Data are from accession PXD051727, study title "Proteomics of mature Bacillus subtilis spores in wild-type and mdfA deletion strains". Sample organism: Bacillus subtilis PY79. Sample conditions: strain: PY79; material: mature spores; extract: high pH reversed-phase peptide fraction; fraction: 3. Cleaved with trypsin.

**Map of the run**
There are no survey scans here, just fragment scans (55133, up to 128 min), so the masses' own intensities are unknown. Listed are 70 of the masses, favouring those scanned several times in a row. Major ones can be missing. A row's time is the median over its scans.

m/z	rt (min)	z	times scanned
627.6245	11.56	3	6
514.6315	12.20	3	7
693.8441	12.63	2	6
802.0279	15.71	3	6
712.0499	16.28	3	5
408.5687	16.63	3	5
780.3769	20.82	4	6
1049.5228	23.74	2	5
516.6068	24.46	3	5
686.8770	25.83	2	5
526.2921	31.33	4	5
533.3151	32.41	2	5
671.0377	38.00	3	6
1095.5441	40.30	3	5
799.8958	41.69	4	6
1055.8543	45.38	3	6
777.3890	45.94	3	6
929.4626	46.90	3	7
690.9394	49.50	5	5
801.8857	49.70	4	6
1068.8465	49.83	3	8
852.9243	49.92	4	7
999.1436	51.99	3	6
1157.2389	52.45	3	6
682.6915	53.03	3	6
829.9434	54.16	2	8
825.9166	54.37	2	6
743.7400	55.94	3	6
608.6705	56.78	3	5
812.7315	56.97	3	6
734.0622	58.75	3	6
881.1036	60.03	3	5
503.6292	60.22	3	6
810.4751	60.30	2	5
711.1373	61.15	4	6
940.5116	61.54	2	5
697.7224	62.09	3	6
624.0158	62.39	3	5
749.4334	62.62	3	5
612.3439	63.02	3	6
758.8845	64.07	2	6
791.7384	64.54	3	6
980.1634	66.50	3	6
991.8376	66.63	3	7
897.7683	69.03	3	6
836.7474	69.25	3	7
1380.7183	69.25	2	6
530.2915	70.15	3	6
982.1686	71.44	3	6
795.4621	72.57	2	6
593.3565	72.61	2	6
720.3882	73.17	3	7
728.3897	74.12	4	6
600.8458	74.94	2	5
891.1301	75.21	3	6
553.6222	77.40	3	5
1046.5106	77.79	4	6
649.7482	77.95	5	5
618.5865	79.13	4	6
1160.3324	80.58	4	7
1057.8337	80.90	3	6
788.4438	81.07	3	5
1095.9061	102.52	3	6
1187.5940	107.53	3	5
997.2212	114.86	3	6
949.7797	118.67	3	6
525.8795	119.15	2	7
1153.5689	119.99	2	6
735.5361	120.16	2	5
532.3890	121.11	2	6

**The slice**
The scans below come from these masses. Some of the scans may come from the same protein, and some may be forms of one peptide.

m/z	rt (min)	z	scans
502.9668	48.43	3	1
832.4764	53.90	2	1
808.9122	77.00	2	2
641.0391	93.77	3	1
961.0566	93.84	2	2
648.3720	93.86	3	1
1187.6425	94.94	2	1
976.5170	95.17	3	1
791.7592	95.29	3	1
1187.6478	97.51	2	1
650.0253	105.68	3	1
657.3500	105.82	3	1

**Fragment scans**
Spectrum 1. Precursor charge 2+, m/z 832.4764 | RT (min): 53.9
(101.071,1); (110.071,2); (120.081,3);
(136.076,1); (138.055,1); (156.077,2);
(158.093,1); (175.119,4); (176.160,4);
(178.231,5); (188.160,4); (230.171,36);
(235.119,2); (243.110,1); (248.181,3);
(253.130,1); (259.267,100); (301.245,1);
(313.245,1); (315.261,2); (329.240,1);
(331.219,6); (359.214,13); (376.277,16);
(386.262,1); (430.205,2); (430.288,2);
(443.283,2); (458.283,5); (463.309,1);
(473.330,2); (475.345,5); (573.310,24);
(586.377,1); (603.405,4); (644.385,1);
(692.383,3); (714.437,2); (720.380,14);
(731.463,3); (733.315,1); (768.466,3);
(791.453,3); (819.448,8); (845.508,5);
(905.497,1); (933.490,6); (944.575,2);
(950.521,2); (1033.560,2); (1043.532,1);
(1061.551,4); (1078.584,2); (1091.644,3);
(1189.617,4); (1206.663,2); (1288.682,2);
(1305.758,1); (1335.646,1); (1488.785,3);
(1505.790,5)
Top candidate: [+229.1629]-EVDFVNQQVK[+229.1629] (99%)
Protein: Uncharacterized protein YfkI (yfkI, O34418)
Annotation:
230.17: tag ion
573.31: b3
376.28: y1
720.38: b4
359.21: b1
819.45: b5
933.49: b6
331.22: a1
845.51: y5
475.35: y2
458.28: b2
603.41: y3
1061.55: b7
1189.62: b8
692.38: a4
1091.64: y7
731.46: y4
120.08: imm(F)
791.45: a5
430.29: a2
1288.68: b9
944.58: y6
714.44: y4-NH3
1206.66: y8
1033.56: a7
586.38: y3-NH3
905.50: a6
101.07: imm(Q)
1043.53: b7-H2O

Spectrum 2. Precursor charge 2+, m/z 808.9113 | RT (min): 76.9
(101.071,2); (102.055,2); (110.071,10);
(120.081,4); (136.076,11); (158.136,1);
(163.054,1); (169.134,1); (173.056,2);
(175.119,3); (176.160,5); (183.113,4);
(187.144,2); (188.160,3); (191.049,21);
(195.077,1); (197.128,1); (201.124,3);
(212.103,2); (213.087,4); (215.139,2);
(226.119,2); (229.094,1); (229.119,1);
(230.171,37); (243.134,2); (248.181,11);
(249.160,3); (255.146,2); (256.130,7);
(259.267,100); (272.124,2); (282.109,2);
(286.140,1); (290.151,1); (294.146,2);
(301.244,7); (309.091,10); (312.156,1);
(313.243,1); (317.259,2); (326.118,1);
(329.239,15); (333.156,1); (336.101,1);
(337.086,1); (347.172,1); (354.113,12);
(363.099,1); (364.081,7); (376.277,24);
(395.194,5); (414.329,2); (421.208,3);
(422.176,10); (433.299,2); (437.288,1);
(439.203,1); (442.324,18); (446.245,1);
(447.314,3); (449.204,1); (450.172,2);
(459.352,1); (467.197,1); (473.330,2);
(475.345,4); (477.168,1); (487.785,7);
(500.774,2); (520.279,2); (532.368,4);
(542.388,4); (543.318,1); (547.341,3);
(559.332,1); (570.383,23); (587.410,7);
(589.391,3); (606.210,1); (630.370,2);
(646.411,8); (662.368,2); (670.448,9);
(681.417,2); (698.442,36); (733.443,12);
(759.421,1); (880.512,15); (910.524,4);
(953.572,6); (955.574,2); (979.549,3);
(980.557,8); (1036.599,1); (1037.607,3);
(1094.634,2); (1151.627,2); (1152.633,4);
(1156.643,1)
Top candidate: [+42.0106]-M[+15.9949]YIDGVFSGGGVK[+229.1629] (99%)
Protein: Uncharacterized protein YqhO (yqhO, P54513)
Annotation:
230.17: tag ion
376.28: y1
880.51: y7
733.44: y6
136.08: imm(Y)
646.41: y5
120.08: imm(F)
475.35: y2
532.37: y3
589.39: y4
1151.63: y10
1036.60: y9

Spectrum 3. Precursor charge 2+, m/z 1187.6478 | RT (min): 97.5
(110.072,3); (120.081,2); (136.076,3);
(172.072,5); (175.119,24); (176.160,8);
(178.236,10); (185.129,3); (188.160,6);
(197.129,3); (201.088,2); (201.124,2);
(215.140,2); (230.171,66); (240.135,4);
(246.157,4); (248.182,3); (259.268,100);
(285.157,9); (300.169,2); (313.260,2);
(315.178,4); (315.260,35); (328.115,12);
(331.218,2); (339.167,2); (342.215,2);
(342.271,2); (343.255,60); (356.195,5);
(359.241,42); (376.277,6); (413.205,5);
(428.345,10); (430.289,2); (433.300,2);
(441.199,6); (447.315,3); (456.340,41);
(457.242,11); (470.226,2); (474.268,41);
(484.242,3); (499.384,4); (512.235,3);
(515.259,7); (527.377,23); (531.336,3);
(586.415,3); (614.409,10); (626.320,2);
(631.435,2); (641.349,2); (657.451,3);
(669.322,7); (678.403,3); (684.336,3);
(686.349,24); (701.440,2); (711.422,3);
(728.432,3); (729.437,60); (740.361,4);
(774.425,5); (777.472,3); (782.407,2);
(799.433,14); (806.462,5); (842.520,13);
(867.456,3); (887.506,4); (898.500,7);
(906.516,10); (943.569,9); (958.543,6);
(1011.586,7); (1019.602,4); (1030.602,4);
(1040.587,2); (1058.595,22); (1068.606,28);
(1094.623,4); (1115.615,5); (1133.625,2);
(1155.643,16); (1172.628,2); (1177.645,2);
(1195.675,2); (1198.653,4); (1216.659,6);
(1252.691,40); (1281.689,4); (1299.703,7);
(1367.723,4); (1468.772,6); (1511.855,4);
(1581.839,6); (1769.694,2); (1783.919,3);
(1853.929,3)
Top candidate: [+229.1629]-LIASDLTN[+0.9840]GTM[+15.9949]IVLPDDLAR (99%)
Protein: Uncharacterized protein YqhO (yqhO, P54513)
Annotation:
230.17: tag ion
729.44: b5
343.26: b1
359.24: y3
474.27: y4
456.34: b2
1252.69: y12-CH4SO
315.26: a1
175.12: y1
686.35: y6
527.38: b3
1058.60: b8
1155.64: parent-CH4SO^2
799.43: y7
842.52: b6
328.12: int PDD
457.24: y4-NH3
614.41: b4
428.35: a2
943.57: b7
898.50: y8
1299.70: b11-CH4SO
669.32: y6-NH3
1011.59: y9
1216.66: b10
441.20: int LPDD
1468.77: y14-CH4SO
1115.62: b9
1094.62: y10-CH4SO
1198.65: b10-H2O
1030.60: a8
499.38: a3
246.16: y2
1511.86: b13-CH4SO
1367.72: y13-CH4SO
185.13: int IA
1783.92: y17-CH4SO
586.42: a4
512.24: int PDDLA
711.42: b5-H2O
197.13: int LT-H2O
782.41: y7-NH3
342.22: y3-NH3
1195.68: y11-CH4SO
1040.59: b8-H2O
701.44: a5
215.14: int LT

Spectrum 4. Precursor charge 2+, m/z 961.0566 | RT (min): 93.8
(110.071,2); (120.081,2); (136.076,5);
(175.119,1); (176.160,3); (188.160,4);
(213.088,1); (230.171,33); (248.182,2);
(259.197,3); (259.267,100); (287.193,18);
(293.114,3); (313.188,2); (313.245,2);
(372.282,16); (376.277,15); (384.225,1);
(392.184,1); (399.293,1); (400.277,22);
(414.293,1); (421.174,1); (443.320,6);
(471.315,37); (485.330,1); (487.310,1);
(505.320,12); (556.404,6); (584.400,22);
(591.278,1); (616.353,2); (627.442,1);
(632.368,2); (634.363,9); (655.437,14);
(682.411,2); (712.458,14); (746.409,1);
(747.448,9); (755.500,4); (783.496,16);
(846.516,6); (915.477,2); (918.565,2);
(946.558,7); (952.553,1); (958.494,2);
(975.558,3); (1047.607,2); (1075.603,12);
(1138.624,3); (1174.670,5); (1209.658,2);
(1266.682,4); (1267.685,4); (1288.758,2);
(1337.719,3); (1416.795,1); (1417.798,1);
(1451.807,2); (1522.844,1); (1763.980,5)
Top candidate: [+229.1629]-GIALAGAYEVLEEK[+229.1629] (99%)
Protein: Uncharacterized protein YqhO (yqhO, P54513)
Annotation:
471.32: b3
230.17: tag ion
584.40: b4
400.28: b2
287.19: b1
783.50: b7
372.28: a2
376.28: y1
712.46: b6
655.44: b5
1075.60: b9
505.32: y2
634.36: y3
747.45: y4
946.56: b8
443.32: a3
556.40: a4
846.52: y5
1174.67: b10
136.08: imm(Y)
1267.69: y9 iso1
1266.68: y9
755.50: a7
259.20: a1
1337.72: y10
975.56: y6
1138.62: y7
293.11: int YE
918.57: a8
1047.61: a9
616.35: y3-H2O
313.19: int ALAG
1209.66: y8
1417.80: b12 iso1
627.44: a5
487.31: y2-H2O
1416.80: b12
392.18: int YEV
952.55: parent-NH3^2
421.17: int GAYE

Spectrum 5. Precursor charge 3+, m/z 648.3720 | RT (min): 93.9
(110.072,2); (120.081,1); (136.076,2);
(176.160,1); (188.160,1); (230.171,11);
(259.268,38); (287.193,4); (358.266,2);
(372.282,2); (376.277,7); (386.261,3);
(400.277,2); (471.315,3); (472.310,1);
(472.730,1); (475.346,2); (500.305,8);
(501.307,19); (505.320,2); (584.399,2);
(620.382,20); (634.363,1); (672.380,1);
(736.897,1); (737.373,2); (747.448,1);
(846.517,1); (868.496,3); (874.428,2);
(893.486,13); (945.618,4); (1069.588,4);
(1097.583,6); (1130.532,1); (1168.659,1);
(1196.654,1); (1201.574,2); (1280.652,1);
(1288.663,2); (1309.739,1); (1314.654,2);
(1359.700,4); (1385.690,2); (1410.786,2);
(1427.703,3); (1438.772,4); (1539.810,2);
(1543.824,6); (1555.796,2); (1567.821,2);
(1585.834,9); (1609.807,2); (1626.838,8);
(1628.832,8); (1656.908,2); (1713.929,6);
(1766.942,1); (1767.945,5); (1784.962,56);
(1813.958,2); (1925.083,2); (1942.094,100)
Top candidate: [+229.1629]-GIALAGAYEVLEEK[+229.1629] with a sodium ion in place of a proton (+21.982 Da); the site is not settled (40%)
Protein: Uncharacterized protein YqhO (yqhO, P54513), if the peptide is right
Annotation:
230.17: tag ion
376.28: y1
1543.82: y12
1097.58: b9
1359.70: y10
1069.59: a9
287.19: b1
1438.77: b12
471.32: b3
1567.82: b13
1656.91: y13
136.08: imm(Y)
400.28: b2
1288.66: y9
505.32: y2
584.40: b4
372.28: a2
1410.79: a12
358.27: y1-H2O
846.52: y5
1168.66: a10
747.45: y4
1196.65: b10
634.36: y3
1309.74: b11
736.90: y11^2

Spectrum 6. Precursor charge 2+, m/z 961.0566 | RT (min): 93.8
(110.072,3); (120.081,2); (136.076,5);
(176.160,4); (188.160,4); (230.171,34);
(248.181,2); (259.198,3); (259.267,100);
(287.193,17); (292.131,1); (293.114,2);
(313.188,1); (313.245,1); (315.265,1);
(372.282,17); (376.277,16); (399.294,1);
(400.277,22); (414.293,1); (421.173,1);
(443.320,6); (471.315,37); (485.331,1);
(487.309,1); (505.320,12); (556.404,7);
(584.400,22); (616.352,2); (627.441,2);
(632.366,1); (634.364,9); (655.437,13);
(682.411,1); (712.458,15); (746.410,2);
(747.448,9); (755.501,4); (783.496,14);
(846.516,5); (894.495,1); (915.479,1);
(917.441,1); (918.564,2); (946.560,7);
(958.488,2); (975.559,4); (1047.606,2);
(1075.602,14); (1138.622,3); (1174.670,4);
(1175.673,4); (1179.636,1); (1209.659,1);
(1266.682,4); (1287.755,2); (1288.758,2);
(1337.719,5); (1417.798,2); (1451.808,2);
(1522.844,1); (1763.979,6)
The same precursor as scan 4 and at about the same time. Recurring here: scan 4's y3, y4, y5, y6, y7, y8, y9 and y10.
Top candidate: [+229.1629]-GIALAGAYEVLEEK[+229.1629] (99%)
Protein: Uncharacterized protein YqhO (yqhO, P54513)
Annotation:
471.32: b3
230.17: tag ion
584.40: b4
400.28: b2
287.19: b1
372.28: a2
376.28: y1
712.46: b6
1075.60: b9
783.50: b7
655.44: b5
505.32: y2
634.36: y3
747.45: y4
946.56: b8
556.40: a4
443.32: a3
846.52: y5
136.08: imm(Y)
1337.72: y10
755.50: a7
1266.68: y9
1175.67: b10 iso1
1174.67: b10
975.56: y6
259.20: a1
1138.62: y7
918.56: a8
293.11: int YE
627.44: a5
1288.76: b11 iso1
616.35: y3-H2O
1287.76: b11
1047.61: a9
1209.66: y8
313.19: int ALAG
487.31: y2-H2O
421.17: int GAYE
292.13: int GAY

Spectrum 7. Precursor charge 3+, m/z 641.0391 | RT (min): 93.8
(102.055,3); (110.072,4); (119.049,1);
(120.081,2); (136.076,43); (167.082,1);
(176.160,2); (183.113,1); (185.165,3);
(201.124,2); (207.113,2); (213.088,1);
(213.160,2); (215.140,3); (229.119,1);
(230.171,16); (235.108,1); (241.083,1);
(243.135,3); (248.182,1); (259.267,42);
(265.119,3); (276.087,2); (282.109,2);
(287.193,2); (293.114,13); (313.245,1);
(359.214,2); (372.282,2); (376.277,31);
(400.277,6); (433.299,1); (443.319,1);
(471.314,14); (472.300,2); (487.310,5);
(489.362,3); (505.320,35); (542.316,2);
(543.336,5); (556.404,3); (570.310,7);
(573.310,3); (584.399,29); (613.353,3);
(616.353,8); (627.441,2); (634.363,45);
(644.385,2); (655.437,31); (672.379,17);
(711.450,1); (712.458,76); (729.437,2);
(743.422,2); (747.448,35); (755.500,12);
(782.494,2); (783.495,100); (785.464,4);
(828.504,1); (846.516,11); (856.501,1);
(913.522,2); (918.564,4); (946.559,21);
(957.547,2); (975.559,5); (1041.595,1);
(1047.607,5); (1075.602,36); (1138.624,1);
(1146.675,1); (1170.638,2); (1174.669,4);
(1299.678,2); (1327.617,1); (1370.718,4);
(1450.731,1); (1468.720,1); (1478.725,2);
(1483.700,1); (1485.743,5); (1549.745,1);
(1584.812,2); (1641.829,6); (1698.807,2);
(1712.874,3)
Same neutral mass as scan 4, at another charge and at about the same time. Shared peaks include that scan's b10, y1, y2, y3, y4, y5, y6 and y7.
Top candidate: [+229.1629]-GIALAGAYEVLEEK[+229.1629] (99%)
Protein: Uncharacterized protein YqhO (yqhO, P54513)
Annotation:
783.50: b7
712.46: b6
634.36: y3
136.08: imm(Y)
1075.60: b9
505.32: y2
747.45: y4
376.28: y1
655.44: b5
584.40: b4
946.56: b8
230.17: tag ion
471.31: b3
293.11: int YE
755.50: a7
846.52: y5
616.35: y3-H2O
400.28: b2
1047.61: a9
975.56: y6
487.31: y2-H2O
1174.67: b10
918.56: a8
265.12: int YE-CO
102.06: imm(E)
185.17: int VL-CO
556.40: a4
215.14: int LE-CO
243.14: int LE
372.28: a2
213.16: int VL
957.55: y6-H2O
207.11: int AY-CO
201.12: int EV-CO
729.44: y4-H2O
287.19: b1
627.44: a5
235.11: int AY
229.12: int EV
443.32: a3
1138.62: y7
828.50: y5-H2O
1146.68: a10

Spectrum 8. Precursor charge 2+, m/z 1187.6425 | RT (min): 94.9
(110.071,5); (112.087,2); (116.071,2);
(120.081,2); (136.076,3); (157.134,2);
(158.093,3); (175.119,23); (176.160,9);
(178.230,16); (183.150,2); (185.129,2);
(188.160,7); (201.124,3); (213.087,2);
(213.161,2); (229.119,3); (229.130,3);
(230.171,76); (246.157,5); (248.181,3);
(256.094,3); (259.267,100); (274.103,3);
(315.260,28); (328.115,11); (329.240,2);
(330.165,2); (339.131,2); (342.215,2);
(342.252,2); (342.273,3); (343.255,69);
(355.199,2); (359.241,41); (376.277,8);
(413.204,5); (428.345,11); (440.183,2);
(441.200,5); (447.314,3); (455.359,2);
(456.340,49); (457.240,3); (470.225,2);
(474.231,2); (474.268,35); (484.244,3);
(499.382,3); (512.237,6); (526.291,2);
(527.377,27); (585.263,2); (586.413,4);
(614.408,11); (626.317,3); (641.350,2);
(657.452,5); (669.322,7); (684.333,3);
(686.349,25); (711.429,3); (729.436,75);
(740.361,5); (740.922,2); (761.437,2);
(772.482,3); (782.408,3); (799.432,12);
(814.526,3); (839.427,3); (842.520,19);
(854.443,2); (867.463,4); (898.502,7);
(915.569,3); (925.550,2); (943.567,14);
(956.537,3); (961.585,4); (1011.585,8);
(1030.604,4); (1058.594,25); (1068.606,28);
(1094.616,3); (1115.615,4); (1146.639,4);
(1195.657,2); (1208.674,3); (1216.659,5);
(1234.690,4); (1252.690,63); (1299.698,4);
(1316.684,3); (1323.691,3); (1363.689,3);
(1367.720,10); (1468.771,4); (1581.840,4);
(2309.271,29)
The same precursor as scan 3, but 3 min earlier. Recurring here: scan 3's y1, y2, y3, y4, y6, y7, y8 and y9.
Top candidate: [+229.1629]-LIASDLTN[+0.9840]GTM[+15.9949]IVLPDDLAR (99%)
Protein: Uncharacterized protein YqhO (yqhO, P54513)
Annotation:
230.17: tag ion
729.44: b5
343.26: b1
1252.69: y12-CH4SO
456.34: b2
359.24: y3
474.27: y4
315.26: a1
527.38: b3
686.35: y6
1058.59: b8
175.12: y1
842.52: b6
943.57: b7
799.43: y7
428.35: a2
614.41: b4
328.12: int PDD
1367.72: y13-CH4SO
1011.59: y9
669.32: y6-NH3
898.50: y8
512.24: int PDDLA
1216.66: b10
441.20: int LPDD
246.16: y2
586.41: a4
1468.77: y14-CH4SO
1030.60: a8
1299.70: b11-CH4SO
1115.62: b9
1316.68: y12
201.12: int DL-CO
782.41: y7-NH3
499.38: a3
1363.69: b11
711.43: b5-H2O
229.13: y2-NH3
1094.62: y10-CH4SO
229.12: int DL
274.10: int ASD
457.24: y4-NH3
915.57: a7
814.53: a6
158.09: y1-NH3
256.09: int ASD-H2O
342.22: y3-NH3
925.55: b7-H2O
157.13: int IA-CO
213.09: int PD
330.17: int DLT
185.13: int IA
112.09: imm(R-NH3)
213.16: int IV

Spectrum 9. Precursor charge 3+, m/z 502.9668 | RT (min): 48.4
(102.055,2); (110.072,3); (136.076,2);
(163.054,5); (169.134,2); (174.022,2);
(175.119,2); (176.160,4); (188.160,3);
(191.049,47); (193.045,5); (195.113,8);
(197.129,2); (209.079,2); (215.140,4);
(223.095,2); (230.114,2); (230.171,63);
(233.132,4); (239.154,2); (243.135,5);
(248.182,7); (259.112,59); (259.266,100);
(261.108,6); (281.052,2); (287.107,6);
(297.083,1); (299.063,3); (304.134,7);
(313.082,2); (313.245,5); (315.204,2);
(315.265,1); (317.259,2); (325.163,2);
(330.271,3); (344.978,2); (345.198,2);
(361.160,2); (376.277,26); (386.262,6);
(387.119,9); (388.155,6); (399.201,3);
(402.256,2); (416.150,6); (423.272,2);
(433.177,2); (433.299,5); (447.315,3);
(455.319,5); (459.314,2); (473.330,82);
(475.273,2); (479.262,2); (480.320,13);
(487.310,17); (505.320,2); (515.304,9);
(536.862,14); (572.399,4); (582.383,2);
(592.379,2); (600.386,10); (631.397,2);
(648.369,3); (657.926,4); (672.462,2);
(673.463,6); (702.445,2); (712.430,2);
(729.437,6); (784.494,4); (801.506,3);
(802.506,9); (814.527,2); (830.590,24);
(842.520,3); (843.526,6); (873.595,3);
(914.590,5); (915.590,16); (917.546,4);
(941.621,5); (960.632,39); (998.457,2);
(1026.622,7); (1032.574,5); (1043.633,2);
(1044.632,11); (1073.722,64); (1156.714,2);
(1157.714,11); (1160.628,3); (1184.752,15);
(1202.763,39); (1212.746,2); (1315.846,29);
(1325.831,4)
Top candidate: no confident match

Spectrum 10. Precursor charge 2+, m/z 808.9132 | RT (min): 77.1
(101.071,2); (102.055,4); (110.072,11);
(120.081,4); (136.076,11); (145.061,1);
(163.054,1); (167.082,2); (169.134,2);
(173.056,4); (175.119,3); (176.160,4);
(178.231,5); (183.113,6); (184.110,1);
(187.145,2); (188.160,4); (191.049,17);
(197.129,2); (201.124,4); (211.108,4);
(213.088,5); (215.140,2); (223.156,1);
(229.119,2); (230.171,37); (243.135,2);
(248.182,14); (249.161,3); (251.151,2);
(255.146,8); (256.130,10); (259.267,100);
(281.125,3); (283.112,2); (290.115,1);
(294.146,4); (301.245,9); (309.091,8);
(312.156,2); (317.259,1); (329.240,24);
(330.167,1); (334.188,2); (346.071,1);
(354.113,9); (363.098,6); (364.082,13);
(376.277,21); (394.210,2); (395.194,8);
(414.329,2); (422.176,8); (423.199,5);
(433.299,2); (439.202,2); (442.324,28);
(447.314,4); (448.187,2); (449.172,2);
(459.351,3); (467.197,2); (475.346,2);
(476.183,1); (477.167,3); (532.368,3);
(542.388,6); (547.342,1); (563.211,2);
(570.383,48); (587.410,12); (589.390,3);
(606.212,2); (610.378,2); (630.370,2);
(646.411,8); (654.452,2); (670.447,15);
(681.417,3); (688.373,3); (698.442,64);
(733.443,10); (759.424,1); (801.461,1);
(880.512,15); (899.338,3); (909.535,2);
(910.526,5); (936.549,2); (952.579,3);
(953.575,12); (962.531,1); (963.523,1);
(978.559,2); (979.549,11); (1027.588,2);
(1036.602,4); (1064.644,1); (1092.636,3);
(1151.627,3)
The same precursor as scan 2 and at about the same time. The peaks in common include that scan's y2, y3, y4, y5, y6, y7, y9 and y10.
Top candidate: [+42.0106]-M[+15.9949]YIDGVFSGGGVK[+229.1629] (90%)
Protein: Uncharacterized protein YqhO (yqhO, P54513)
Annotation:
230.17: tag ion
376.28: y1
880.51: y7
136.08: imm(Y)
733.44: y6
646.41: y5
120.08: imm(F)
1036.60: y9
1151.63: y10
589.39: y4
532.37: y3
475.35: y2
448.19: b3-H2O

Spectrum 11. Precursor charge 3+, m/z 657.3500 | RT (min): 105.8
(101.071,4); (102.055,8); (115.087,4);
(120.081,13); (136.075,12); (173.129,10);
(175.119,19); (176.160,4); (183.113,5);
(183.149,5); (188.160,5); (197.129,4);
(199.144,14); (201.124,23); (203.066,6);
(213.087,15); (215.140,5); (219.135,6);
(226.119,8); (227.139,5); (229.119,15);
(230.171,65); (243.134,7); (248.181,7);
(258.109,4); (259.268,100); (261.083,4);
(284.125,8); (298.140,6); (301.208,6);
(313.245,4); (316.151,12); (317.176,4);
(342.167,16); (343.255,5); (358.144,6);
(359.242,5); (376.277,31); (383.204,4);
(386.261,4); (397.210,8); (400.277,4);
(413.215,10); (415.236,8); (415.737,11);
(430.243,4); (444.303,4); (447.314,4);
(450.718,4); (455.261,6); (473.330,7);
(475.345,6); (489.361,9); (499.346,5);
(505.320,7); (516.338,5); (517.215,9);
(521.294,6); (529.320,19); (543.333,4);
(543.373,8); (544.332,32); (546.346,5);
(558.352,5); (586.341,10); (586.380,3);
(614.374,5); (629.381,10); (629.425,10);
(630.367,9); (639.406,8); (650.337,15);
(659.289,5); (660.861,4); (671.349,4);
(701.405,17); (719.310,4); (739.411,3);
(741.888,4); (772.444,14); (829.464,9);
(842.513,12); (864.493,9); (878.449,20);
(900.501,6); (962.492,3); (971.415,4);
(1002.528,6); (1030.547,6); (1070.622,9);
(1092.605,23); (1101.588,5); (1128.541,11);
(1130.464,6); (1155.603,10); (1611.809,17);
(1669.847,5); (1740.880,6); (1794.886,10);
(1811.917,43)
Top candidate: [+229.1629]-AGYEIDIDQLIELAR + a sodium ion in place of a proton (+21.982 Da) (site open) (90%)
Protein: DNA polymerase/3'-5' exonuclease PolX (polX, P94544)
Annotation:
230.17: tag ion
1092.61: y9
878.45: b6
175.12: y1
1611.81: b12
650.34: b4
136.08: imm(Y)
842.51: y7
1128.54: b8
102.06: imm(E)
301.21: b1
521.29: b3
359.24: y3
1669.85: y14
660.86: y11^2
101.07: imm(Q)
962.49: y8-NH3

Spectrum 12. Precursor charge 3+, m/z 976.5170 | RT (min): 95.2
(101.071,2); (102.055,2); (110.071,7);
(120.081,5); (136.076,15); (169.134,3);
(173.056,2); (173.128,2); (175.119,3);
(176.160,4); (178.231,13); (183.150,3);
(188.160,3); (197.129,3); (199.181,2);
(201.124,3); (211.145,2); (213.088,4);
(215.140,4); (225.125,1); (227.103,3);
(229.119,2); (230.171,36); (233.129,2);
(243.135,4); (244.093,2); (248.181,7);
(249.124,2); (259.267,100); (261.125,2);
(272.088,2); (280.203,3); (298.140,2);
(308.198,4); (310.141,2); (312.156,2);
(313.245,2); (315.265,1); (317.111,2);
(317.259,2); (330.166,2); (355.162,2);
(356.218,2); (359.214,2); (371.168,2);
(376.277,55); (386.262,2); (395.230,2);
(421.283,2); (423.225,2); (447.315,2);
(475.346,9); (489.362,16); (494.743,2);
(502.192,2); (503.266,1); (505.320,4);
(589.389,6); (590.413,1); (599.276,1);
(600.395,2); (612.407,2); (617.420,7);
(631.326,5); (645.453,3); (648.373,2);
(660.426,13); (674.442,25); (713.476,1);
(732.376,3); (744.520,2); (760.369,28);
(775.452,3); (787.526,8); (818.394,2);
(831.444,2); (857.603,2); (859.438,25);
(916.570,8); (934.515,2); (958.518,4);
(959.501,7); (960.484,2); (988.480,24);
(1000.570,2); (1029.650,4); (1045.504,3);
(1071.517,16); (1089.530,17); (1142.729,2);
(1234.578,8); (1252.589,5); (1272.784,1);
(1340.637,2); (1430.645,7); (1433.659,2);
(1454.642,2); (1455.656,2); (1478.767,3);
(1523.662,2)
Top candidate: [+229.1629]-ESGQEVETYSDSIELIELGQIK[+229.1629] via the M+2 peak (99%)
Protein: DNA polymerase/3'-5' exonuclease PolX (polX, P94544)
Annotation:
376.28: y1
230.17: tag ion
760.37: b5
859.44: b6
674.44: y4
988.48: b7
1089.53: b8
1071.52: b8-H2O
489.36: y2
136.08: imm(Y)
1234.58: b9-H2O
787.53: y5
916.57: y6
617.42: y3
1252.59: b9
631.33: b4
243.14: int IE
215.14: int IE-CO
1029.65: y7
201.12: int SI
732.38: a5
1523.66: b12-H2O
831.44: a6
1142.73: y8
359.21: b1
102.06: imm(E)
312.16: int VET-H2O
229.12: int EV
173.13: int SI-CO
600.40: y3-NH3
960.48: a7
1455.66: b11 iso1
356.22: int IEL
330.17: int VET
1454.64: b11
101.07: imm(Q)
225.13: int IE-H2O
503.27: b3

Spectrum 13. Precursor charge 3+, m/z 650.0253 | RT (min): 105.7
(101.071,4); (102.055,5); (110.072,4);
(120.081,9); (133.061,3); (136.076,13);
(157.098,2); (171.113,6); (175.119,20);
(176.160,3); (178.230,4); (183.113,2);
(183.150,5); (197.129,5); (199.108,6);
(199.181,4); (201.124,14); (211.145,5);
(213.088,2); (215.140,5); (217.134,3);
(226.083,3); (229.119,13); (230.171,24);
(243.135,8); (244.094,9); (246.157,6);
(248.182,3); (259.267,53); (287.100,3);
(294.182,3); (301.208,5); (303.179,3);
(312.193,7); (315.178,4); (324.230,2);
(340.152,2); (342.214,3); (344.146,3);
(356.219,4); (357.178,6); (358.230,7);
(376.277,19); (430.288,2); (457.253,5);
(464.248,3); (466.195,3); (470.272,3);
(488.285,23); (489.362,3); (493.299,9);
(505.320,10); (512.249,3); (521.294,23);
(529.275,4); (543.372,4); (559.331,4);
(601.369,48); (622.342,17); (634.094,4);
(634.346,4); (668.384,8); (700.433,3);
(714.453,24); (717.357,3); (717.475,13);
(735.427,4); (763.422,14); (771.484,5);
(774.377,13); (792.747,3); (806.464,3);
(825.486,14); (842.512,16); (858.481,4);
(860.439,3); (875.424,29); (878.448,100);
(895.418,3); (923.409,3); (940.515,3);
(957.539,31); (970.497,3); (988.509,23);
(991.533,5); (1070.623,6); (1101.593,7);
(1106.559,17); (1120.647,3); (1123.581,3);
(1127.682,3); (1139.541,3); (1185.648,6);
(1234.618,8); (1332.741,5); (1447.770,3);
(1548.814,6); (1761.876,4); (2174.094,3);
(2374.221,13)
Relative to scan 11, the neutral mass is about 21.97 Da lighter. Shared peaks include that scan's b1, b3, b6, y1 and y7. Moved by the same mass: scan 11's b8 to 1106.56, y9 to 1070.62.
Top candidate: [+229.1629]-AGYEIDIDQLIELAR (99%)
Protein: DNA polymerase/3'-5' exonuclease PolX (polX, P94544)
Annotation:
878.45: b6
601.37: y5
957.54: y8
230.17: tag ion
714.45: y6
488.29: y4
521.29: b3
175.12: y1
1106.56: b8
842.51: y7
763.42: b5
825.49: y7-NH3
201.12: int ID-CO
136.08: imm(Y)
229.12: int ID
244.09: int DQ
493.30: a3
1234.62: b9
243.14: int EI
358.23: b2
1185.65: y10
357.18: int IDQ
246.16: y2
1070.62: y9
991.53: b7
301.21: b1
102.06: imm(E)
215.14: int EI-CO
735.43: a5
101.07: imm(Q)
356.22: int LIE
860.44: b6-H2O
342.21: y3-NH3
940.52: y8-NH3
344.15: int DID
470.27: y4-H2O

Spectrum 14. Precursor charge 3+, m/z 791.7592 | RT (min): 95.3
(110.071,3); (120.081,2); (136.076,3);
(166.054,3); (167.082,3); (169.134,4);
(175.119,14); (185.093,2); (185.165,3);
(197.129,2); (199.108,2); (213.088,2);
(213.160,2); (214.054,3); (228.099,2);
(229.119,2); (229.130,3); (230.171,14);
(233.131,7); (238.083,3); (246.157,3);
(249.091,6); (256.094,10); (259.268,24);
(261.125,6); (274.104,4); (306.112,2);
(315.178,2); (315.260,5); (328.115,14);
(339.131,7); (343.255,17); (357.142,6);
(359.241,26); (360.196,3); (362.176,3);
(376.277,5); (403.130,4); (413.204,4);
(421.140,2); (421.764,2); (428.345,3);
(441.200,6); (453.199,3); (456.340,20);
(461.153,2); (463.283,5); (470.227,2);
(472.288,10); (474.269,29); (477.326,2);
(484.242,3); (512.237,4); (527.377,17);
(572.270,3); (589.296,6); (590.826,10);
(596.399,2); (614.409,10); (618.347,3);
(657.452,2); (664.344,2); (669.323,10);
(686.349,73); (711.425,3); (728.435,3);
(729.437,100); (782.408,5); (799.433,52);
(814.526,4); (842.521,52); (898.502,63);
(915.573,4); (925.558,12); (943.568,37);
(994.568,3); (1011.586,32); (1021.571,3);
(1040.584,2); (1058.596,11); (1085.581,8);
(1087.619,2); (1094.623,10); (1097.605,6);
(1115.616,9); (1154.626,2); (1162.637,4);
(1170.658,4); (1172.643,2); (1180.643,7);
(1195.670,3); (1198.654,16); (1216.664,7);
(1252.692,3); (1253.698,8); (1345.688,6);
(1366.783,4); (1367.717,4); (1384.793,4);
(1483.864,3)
Compared with scan 8, this peptide measures about 1.01 Da lighter. The peaks in common include scan 8's y1, y2, y3, y4, y6, y7, y8 and y9.
Top candidate: [+229.1629]-LIASDLTNGTM[+15.9949]IVLPDDLAR (90%)
Protein: Uncharacterized protein YqhO (yqhO, P54513)
Annotation:
729.44: b5
686.35: y6
898.50: y8
799.43: y7
842.52: b6
943.57: b7
1011.59: y9
474.27: y4
359.24: y3
456.34: b2
343.26: b1
527.38: b3
1198.65: b10-NH3
175.12: y1
328.12: int PDD
230.17: tag ion
925.56: b7-H2O
1094.62: y10-CH4SO
256.09: int ASD-H2O
614.41: b4
669.32: y6-NH3
233.13: int M[+15.9949]I-CO
441.20: int LPDD
261.13: int M[+15.9949]I
1097.61: b9-NH3
249.09: int TM[+15.9949]
1345.69: b11-NH3
589.30: y5
315.26: a1
782.41: y7-NH3
814.53: a6
915.57: a7
512.24: int PDDLA
274.10: int ASD
246.16: y2
711.43: b5-H2O
994.57: y9-NH3
572.27: y5-NH3
1252.69: y12-CH4SO
360.20: int M[+15.9949]IV
229.13: y2-NH3
428.35: a2
185.17: int IV-CO
362.18: int TM[+15.9949]I
1195.67: y11-CH4SO
306.11: int GTM[+15.9949]
229.12: int DL
213.16: int IV
185.09: int PD-CO
1040.58: b8-NH3
596.40: b4-H2O
213.09: int PD

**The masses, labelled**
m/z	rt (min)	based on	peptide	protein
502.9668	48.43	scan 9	unlabelled	-
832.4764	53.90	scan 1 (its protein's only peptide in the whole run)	[+229.1629]-EVDFVNQQVK[+229.1629]	yfkI (rests on one peptide)
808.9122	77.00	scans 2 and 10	[+42.0106]-M[+15.9949]YIDGVFSGGGVK[+229.1629]	yqhO
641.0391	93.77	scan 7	[+229.1629]-GIALAGAYEVLEEK[+229.1629]	yqhO
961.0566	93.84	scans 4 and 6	[+229.1629]-GIALAGAYEVLEEK[+229.1629]	yqhO
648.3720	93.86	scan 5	[+229.1629]-GIALAGAYEVLEEK[+229.1629] with a sodium ion in place of a proton (+21.982 Da) (unlocalised) (only a guess)	yqhO, if the peptide is right
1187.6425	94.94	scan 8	[+229.1629]-LIASDLTN[+0.9840]GTM[+15.9949]IVLPDDLAR	yqhO
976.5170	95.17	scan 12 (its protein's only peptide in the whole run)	[+229.1629]-ESGQEVETYSDSIELIELGQIK[+229.1629] via the M+2 peak	polX (rests on one peptide)
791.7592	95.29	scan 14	[+229.1629]-LIASDLTNGTM[+15.9949]IVLPDDLAR	yqhO
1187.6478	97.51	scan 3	[+229.1629]-LIASDLTN[+0.9840]GTM[+15.9949]IVLPDDLAR	yqhO
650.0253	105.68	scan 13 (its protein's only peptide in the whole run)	[+229.1629]-AGYEIDIDQLIELAR	polX (rests on one peptide)
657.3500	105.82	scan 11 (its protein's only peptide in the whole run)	[+229.1629]-AGYEIDIDQLIELAR and a sodium ion in place of a proton (+21.982 Da), position not fixed by the fragments	polX (rests on one peptide)

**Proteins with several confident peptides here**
- Scans 2, 3, 4, 6, 7, 8, 10 and 14: 3 peptides of Uncharacterized protein YqhO (yqhO, P54513). These scans cover residues 1-27 and 124-143 of its 291 residues. Scan 5 may belong here too.
- Scans 11, 12 and 13: 2 peptides of DNA polymerase/3'-5' exonuclease PolX (polX, P94544). These scans cover residues 314-335 and 475-489 of its 570 residues.